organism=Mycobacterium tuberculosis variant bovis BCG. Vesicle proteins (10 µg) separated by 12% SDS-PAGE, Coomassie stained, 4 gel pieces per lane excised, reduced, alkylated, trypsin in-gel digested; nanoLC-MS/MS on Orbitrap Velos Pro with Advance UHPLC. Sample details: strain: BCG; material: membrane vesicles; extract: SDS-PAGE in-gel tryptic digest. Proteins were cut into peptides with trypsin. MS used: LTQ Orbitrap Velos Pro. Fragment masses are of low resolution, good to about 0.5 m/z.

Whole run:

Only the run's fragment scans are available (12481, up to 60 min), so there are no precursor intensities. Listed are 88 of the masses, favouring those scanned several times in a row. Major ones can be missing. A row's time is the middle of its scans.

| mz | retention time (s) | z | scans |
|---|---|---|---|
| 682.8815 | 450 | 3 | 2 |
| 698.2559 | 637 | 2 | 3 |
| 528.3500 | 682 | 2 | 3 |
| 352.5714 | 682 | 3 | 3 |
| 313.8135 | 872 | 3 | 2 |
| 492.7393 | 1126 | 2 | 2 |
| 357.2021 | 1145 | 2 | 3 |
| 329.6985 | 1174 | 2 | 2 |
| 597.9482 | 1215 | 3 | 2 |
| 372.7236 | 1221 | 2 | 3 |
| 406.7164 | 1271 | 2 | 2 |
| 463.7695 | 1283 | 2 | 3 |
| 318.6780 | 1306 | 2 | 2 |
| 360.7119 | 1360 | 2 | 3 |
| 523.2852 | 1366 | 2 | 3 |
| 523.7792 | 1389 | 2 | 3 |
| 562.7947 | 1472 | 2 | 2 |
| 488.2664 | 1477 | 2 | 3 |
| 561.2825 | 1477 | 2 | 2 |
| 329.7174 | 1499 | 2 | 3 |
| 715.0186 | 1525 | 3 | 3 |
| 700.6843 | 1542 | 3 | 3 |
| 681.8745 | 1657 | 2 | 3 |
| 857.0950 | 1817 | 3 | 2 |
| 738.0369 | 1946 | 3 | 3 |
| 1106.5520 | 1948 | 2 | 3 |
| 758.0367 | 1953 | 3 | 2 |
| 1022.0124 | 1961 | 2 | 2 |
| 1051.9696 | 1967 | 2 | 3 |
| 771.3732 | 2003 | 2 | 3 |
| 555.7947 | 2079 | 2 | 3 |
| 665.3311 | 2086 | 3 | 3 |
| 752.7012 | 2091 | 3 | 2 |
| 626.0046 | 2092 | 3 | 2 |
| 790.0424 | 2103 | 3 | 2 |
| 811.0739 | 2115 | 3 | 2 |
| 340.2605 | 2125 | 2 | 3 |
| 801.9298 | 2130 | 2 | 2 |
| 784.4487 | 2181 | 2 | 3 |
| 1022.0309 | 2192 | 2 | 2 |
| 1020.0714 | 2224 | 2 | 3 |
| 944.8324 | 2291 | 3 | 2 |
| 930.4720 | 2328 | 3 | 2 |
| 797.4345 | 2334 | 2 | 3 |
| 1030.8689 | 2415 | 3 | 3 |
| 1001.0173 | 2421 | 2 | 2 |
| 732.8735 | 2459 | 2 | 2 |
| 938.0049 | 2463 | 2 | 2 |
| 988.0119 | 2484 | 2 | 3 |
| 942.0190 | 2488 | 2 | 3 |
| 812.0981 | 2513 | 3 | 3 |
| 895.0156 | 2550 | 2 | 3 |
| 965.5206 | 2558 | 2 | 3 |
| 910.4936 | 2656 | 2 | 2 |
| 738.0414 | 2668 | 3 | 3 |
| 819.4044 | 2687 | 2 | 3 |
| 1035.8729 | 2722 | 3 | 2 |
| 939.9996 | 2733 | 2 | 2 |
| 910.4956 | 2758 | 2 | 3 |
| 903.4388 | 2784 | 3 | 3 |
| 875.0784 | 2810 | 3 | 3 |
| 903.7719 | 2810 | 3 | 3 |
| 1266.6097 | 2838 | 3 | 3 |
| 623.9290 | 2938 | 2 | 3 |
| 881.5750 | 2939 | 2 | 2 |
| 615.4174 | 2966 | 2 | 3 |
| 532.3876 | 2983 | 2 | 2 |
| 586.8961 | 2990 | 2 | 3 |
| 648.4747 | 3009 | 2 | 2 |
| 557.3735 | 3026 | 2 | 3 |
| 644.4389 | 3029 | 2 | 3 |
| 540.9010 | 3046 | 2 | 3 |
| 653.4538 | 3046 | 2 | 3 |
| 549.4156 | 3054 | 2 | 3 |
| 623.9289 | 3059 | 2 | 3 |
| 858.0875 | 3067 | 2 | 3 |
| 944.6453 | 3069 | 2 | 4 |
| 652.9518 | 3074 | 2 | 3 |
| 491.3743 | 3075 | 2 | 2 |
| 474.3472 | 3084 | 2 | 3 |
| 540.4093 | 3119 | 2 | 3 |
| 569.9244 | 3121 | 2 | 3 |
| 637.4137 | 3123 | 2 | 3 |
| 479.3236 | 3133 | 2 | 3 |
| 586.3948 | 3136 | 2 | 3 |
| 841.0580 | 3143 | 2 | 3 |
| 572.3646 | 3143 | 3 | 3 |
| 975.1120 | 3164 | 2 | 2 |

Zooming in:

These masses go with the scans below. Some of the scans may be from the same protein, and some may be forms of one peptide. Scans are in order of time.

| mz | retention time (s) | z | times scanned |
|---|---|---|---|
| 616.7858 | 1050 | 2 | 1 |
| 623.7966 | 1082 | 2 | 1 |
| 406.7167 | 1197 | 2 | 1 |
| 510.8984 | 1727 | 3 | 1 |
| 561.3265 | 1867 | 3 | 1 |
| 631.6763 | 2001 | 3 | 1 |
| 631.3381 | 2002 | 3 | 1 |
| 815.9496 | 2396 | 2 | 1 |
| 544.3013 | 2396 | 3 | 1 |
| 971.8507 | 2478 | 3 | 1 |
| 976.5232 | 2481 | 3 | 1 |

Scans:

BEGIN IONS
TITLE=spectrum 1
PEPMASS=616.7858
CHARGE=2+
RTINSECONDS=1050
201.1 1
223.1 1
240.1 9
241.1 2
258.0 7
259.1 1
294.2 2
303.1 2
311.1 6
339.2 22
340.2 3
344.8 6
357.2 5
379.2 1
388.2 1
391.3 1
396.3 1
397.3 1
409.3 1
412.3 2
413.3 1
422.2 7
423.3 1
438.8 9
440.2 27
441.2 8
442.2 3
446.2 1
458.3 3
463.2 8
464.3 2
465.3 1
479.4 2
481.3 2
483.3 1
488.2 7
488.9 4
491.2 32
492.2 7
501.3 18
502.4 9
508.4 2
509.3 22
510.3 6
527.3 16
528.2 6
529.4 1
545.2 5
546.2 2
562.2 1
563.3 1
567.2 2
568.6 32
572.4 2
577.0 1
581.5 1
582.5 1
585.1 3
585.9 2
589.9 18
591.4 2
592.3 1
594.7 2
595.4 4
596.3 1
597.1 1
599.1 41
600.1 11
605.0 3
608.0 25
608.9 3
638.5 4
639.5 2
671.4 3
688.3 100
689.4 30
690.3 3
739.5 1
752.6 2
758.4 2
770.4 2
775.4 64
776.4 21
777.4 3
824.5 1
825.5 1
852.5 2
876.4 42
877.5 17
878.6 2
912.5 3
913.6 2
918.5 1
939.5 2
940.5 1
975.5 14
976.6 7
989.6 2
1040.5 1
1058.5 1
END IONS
Peak annotations:
ion	m/z
b2-H2O	240.1
b2	258.0
y2	303.1
b3-H2O	339.2
y5²⁺	344.8
b3	357.2
y7²⁺	438.8
b4-H2O	440.2
b4	458.3
y3	463.2
y3 iso1	464.3
y8²⁺	488.2
b5-H2O	527.3
b5	545.2
b5 iso1	546.2
y4	591.4
prec-H2O²⁺	608.0
y5-NH3	671.4
y5	688.3
y5 iso1	689.4
y6-NH3	758.4
y6	775.4
y6 iso1	776.4
y7	876.4
y7 iso1	877.5
b8-H2O	912.5
y8	975.5
y8 iso1	976.6
Possible peptides:
1) EQVTSPQC[+57.0215]QR [99%]

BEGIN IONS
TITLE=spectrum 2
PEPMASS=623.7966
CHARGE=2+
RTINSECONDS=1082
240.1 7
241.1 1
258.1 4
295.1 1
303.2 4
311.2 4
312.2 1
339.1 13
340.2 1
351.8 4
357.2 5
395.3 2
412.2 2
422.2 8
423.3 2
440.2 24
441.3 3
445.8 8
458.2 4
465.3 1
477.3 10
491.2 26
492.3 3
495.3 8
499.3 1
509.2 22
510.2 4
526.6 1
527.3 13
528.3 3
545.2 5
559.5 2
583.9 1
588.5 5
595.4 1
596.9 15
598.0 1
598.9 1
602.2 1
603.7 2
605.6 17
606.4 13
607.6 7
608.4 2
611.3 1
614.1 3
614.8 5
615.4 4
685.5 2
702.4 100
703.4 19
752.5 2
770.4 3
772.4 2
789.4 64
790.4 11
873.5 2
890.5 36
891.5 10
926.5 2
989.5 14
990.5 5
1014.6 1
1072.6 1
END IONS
Compared with scan 1, the neutral mass is about 14.02 Da heavier. The peaks in common include that scan's b2, b3, b4, b5 and y2. Moved by the same mass, divided by the ion's charge: that scan's y3 to 477.3, y5 to 702.4, y5²⁺ to 351.8, y6 to 789.4, y7 to 890.5.
Peak annotations:
ion	m/z
b2-H2O	240.1
b2	258.1
y2	303.2
b3-H2O	339.1
y5²⁺	351.8
b3	357.2
y6²⁺	395.3
b4-H2O	440.2
y7²⁺	445.8
b4	458.2
y3	477.3
y8²⁺	495.3
b5-H2O	527.3
b5	545.2
y9²⁺	559.5
prec-H2O²⁺	614.8
y5	702.4
y5 iso1	703.4
b7	770.4
y6	789.4
y6 iso1	790.4
y7	890.5
y7 iso1	891.5
b8-H2O	926.5
y8	989.5
y8 iso1	990.5
Possible peptides:
1) EQVTSPQC[+71.0371]QR [90%]

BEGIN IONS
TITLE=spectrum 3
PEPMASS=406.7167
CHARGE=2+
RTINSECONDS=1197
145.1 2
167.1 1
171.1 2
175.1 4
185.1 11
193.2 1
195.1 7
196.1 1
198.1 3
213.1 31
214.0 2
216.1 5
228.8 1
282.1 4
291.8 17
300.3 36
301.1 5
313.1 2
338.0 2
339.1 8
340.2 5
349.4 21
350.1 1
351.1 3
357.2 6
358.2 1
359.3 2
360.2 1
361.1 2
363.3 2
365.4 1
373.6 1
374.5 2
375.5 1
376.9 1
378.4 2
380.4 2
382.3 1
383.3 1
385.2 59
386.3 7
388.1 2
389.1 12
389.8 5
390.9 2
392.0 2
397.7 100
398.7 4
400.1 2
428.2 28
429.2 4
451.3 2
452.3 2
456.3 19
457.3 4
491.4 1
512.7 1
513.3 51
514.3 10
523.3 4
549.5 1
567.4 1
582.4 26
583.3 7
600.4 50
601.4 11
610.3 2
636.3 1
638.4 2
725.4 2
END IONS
Peak annotations:
ion	m/z
y1	175.1
a2	185.1
b2-H2O	195.1
b2	213.1
b3-H2O	282.1
y6-H2O²⁺	291.8
b3	300.3
b4-H2O	339.1
y7²⁺	349.4
b4	357.2
b4 iso1	358.2
y3	385.2
y3 iso1	386.3
prec-H2O²⁺	397.7
b5	428.2
b5 iso1	429.2
y4	456.3
y4 iso1	457.3
y5	513.3
y5 iso1	514.3
y6-H2O	582.4
y6	600.4
y6 iso1	601.4
a7	610.3
b7	638.4
Possible peptides:
1) DPSGAPLR [99%]

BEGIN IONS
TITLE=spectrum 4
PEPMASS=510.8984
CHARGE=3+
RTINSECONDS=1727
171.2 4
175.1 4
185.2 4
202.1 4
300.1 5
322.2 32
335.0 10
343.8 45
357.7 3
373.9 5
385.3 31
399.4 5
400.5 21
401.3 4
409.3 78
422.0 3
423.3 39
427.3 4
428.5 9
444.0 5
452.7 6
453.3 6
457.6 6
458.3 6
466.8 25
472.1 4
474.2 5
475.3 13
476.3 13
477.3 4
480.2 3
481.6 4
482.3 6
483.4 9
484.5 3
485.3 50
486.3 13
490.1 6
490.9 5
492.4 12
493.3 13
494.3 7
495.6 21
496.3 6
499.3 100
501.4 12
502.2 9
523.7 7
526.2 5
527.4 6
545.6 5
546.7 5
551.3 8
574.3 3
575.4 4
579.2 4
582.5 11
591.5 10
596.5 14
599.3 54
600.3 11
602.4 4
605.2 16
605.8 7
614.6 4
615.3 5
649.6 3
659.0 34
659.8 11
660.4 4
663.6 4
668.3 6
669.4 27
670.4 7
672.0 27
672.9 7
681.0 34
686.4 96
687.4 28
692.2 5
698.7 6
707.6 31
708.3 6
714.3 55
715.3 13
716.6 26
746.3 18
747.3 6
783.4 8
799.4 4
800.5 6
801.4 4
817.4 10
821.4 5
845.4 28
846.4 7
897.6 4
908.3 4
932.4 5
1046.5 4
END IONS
Peak annotations:
ion	m/z
b2	171.2
y1	175.1
y2	322.2
y5²⁺	343.8
b7²⁺	357.7
y6²⁺	409.3
b8²⁺ or b4	423.3
b9²⁺	466.8
b5-H2O	476.3
b5-H2O iso1	477.3
y3	485.3
y3 iso1	486.3
b6	551.3
b11-H2O²⁺	596.5
y4	599.3
y4 iso1	600.3
b11²⁺	605.2
y5-H2O	668.3
y5-NH3	669.4
y5-NH3 iso1	670.4
y11-H2O²⁺	672.0
y11²⁺	681.0
y5	686.4
y5 iso1	687.4
b7	714.3
b7 iso1	715.3
y12²⁺	716.6
y6	817.4
b8	845.4
b8 iso1	846.4
b9	932.4
b10	1046.5
Possible peptides:
1) VADHAGYMSNYFR [99%]

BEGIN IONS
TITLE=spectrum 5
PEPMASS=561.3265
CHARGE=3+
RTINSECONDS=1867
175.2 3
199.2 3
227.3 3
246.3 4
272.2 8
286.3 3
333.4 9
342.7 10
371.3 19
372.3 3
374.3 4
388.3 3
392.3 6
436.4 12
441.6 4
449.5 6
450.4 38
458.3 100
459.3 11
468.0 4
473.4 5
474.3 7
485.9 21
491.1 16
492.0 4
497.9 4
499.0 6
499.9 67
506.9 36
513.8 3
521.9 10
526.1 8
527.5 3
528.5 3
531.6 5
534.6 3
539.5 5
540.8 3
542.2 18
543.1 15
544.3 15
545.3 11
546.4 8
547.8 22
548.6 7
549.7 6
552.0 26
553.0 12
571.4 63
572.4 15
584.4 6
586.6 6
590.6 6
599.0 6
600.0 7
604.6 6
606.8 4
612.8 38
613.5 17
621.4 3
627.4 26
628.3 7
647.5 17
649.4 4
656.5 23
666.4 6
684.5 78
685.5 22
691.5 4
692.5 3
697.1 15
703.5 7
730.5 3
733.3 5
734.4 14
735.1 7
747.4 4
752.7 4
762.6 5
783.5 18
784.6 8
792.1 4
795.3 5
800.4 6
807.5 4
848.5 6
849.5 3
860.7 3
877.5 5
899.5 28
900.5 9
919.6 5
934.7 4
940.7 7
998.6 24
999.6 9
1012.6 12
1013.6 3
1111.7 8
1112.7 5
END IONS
Peak annotations:
ion	m/z
y1	175.2
y2	272.2
y6²⁺	342.7
y3	371.3
y3 iso1	372.3
b8²⁺	450.4
y4	458.3
y4 iso1	459.3
y9²⁺	499.0
b9²⁺	499.9
y5	571.4
y5 iso1	572.4
b11²⁺	612.8
b12-H2O²⁺	647.5
b12²⁺	656.5
y6	684.5
y6 iso1	685.5
b13-H2O²⁺	697.1
y13²⁺	734.4
y7	783.5
y7 iso1	784.6
y14²⁺	792.1
b7	800.4
b8	899.5
b8 iso1	900.5
b9	998.6
b9 iso1	999.6
b10	1111.7
b10 iso1	1112.7
Possible peptides:
1) VDVTDRNVVILSVPR [98%]

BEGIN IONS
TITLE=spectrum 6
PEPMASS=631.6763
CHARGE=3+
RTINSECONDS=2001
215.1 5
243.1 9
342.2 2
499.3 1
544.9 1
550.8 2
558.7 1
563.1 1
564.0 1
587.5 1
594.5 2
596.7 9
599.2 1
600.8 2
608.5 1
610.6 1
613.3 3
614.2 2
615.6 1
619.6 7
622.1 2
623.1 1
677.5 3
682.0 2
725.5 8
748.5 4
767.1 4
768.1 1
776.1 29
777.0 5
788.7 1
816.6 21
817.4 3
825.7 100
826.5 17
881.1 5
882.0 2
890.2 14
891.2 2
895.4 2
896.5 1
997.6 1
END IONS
Peak annotations:
ion	m/z
a2	215.1
b2	243.1
b6-H2O	613.3
y6	677.5
y14²⁺	725.5
y7	748.5
y15-H2O²⁺	767.1
y15²⁺	776.1
y16-H2O²⁺ or b16²⁺	816.6
y16²⁺	825.7
y17-H2O²⁺	881.1
y17²⁺	890.2
Possible peptides:
1) IEVTSTHAGTFANFVGLK isolated at M+1 [90%]

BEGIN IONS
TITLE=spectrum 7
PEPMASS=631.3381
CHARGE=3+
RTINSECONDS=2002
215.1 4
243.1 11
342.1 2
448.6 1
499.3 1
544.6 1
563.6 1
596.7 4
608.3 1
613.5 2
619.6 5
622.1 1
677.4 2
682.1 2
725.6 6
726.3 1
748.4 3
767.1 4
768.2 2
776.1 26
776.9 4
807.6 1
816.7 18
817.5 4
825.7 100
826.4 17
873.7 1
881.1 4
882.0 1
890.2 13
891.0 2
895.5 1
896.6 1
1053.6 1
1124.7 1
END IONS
Peak annotations:
ion	m/z
a2	215.1
b2	243.1
b3	342.1
y6	677.4
y13²⁺	682.1
y14²⁺	725.6
y7	748.4
y15-H2O²⁺	767.1
y15²⁺	776.1
b16²⁺ or y16-H2O²⁺	816.7
y16²⁺	825.7
y17-H2O²⁺	881.1
y17²⁺	890.2
y8	895.5
y10	1053.6
y11	1124.7
Possible peptides:
1) IEVTSTHAGTFANFVGLK [99%]

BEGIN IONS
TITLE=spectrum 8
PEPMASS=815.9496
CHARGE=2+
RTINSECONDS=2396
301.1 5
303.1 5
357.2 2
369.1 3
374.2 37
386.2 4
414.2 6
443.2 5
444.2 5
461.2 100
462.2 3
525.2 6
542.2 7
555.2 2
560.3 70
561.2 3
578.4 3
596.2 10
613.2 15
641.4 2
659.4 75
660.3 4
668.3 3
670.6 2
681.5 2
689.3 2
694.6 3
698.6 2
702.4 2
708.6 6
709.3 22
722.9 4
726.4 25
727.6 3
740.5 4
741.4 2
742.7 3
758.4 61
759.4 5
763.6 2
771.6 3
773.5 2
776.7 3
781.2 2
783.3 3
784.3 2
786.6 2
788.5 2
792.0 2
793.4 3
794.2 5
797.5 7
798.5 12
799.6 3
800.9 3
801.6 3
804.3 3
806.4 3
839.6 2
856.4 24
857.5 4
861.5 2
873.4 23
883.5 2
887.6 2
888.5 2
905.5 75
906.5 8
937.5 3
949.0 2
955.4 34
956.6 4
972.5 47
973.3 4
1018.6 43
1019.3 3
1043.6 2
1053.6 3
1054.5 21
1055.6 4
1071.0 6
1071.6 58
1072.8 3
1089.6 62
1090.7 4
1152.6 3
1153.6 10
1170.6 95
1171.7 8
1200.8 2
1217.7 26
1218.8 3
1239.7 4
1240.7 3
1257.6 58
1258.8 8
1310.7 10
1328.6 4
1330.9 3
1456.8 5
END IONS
Peak annotations:
ion	m/z
b3	301.1
y2	303.1
y3-NH3	357.2
y3	374.2
a4	386.2
b4	414.2
y4-H2O	443.2
y4	461.2
y4 iso1	462.2
b5-NH3	525.2
y5	560.3
y5 iso1	561.2
b6-NH3	596.2
b6	613.2
y6-H2O	641.4
y6	659.4
y6 iso1	660.3
b7-NH3	709.3
b7	726.4
y7-H2O	740.5
y7	758.4
y7 iso1	759.4
b8-NH3	856.4
b8-NH3 iso1	857.5
b8	873.4
y8	905.5
y8 iso1	906.5
b9	972.5
b9 iso1	973.3
y9	1018.6
a10	1043.6
b10-H2O	1053.6
b10-NH3	1054.5
b10-NH3 iso1	1055.6
b10	1071.6
b10 iso1	1072.8
y10	1089.6
y10 iso1	1090.7
b11-H2O	1152.6
b11-NH3	1153.6
b11	1170.6
b11 iso1	1171.7
y11	1217.7
y11 iso1	1218.8
b12-H2O	1239.7
b12	1257.6
b12 iso1	1258.8
b13-H2O	1310.7
b13	1328.6
b14	1456.8
Possible peptides:
1) DANLQALFVVVSAQR [99%]

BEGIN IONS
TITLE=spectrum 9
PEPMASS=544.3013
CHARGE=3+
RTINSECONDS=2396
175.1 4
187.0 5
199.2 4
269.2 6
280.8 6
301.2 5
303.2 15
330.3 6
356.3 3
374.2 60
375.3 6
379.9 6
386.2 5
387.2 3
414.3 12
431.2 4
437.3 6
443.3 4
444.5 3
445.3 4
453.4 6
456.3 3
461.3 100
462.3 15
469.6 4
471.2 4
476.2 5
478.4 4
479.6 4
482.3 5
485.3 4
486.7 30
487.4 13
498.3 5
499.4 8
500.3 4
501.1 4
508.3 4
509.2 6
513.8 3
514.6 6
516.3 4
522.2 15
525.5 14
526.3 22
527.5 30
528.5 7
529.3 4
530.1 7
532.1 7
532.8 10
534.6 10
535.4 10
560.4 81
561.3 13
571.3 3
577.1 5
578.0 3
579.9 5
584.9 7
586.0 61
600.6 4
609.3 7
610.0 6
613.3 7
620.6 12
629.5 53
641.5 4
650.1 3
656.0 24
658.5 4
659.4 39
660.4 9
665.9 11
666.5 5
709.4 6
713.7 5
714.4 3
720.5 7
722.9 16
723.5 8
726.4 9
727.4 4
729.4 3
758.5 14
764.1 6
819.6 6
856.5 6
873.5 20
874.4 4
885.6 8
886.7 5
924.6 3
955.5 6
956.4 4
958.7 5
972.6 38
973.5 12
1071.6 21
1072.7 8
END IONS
Same neutral mass as scan 8, in a different charge state and at about the same time. The peaks in common include that scan's b9, b10, y2, y3, y4, y5, y6 and y7.
Peak annotations:
ion	m/z
y1	175.1
b2	187.0
b3	301.2
y2	303.2
y3	374.2
y3 iso1	375.3
b4	414.3
y8²⁺	453.4
y4	461.3
y4 iso1	462.3
b9²⁺	486.7
b10-H2O²⁺	527.5
y5	560.4
y5 iso1	561.3
b11²⁺	586.0
y11²⁺	609.3
b6	613.3
b12-H2O²⁺	620.6
b12²⁺	629.5
b13-H2O²⁺	656.0
y6	659.4
y6 iso1	660.4
y12²⁺	665.9
y13²⁺	722.9
b7	726.4
b7 iso1	727.4
y7	758.5
b8	873.5
b8 iso1	874.4
b9	972.6
b9 iso1	973.5
b10	1071.6
b10 iso1	1072.7
Possible peptides:
1) DANLQALFVVVSAQR [99%]

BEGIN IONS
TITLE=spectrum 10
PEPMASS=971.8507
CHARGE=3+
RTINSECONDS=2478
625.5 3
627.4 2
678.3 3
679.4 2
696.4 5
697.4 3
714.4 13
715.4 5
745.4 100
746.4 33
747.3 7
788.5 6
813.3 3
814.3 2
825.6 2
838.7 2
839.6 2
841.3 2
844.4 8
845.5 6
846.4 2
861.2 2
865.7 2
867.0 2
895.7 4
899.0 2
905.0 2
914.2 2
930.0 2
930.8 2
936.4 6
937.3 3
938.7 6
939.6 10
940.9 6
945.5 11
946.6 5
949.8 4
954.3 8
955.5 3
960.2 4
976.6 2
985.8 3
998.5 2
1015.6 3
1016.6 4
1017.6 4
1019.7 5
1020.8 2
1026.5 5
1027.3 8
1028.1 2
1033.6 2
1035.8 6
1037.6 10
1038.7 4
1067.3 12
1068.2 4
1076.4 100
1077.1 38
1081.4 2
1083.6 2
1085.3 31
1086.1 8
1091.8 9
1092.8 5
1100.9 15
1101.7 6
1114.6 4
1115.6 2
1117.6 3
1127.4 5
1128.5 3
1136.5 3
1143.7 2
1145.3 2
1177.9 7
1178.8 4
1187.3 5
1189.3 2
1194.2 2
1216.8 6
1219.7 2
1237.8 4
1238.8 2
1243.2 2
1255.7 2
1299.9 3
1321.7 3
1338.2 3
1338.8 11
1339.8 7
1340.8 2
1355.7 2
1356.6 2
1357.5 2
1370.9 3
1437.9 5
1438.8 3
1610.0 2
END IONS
Peak annotations:
ion	m/z
b8-H2O	696.4
b8	714.4
b8 iso1	715.4
y6	745.4
y6 iso1	746.4
y14²⁺	788.5
y7	844.4
y8	945.5
y8 iso1	946.6
y9-H2O	998.5
y9	1016.6
b11	1037.6
b11 iso1	1038.7
b22-H2O²⁺	1076.4
b22²⁺	1085.3
y20-H2O²⁺	1091.8
y20²⁺	1100.9
y10	1117.6
b13-H2O	1219.7
b13	1237.8
b13 iso1	1238.8
b14	1338.8
b14 iso1	1339.8
Possible peptides:
1) GQLGSVTAPLISLTPVDFTATVPC[+57.0215]DVVR [90%]

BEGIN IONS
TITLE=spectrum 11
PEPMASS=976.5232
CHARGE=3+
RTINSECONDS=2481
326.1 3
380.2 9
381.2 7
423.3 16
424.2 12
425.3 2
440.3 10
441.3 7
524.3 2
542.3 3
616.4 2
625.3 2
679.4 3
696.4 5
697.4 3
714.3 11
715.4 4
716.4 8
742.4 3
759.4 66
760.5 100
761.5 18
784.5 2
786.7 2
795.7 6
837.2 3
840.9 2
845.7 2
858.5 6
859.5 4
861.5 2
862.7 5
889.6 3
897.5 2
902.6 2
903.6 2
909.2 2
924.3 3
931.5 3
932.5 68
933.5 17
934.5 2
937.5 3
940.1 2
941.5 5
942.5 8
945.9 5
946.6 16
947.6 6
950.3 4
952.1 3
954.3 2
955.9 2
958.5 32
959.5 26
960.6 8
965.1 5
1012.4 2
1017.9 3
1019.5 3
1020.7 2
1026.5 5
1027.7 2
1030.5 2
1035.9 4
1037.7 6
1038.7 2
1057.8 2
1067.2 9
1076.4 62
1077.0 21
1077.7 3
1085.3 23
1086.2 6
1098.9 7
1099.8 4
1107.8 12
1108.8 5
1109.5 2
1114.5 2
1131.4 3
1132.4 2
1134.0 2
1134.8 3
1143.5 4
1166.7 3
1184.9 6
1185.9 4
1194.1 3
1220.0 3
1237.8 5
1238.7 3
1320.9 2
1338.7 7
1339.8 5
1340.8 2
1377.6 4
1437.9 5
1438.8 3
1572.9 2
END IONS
Peak annotations: -
Possible peptides: no reliable match

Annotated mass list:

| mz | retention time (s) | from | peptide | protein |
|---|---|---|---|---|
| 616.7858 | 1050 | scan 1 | EQVTSPQC[+57.0215]QR | embB |
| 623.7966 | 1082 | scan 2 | EQVTSPQC[+71.0371]QR | embB |
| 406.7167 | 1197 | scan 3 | DPSGAPLR | embB |
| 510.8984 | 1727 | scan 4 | VADHAGYMSNYFR | embB |
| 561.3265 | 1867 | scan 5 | VDVTDRNVVILSVPR | embB |
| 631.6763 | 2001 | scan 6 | IEVTSTHAGTFANFVGLK isolated at M+1 | embB |
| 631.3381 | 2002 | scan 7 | IEVTSTHAGTFANFVGLK | embB |
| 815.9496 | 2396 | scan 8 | DANLQALFVVVSAQR | embB |
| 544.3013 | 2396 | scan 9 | DANLQALFVVVSAQR | embB |
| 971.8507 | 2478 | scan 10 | GQLGSVTAPLISLTPVDFTATVPC[+57.0215]DVVR | embB |
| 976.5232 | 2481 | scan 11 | no label | - |

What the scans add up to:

- Scans 1, 2, 3, 4, 5, 6, 7, 8, 9 and 10: 7 peptides of Probable arabinosyltransferase B (embB, P9WNL7). These scans cover residues 62-89, 108-173 and 309-321 of its 1098 residues.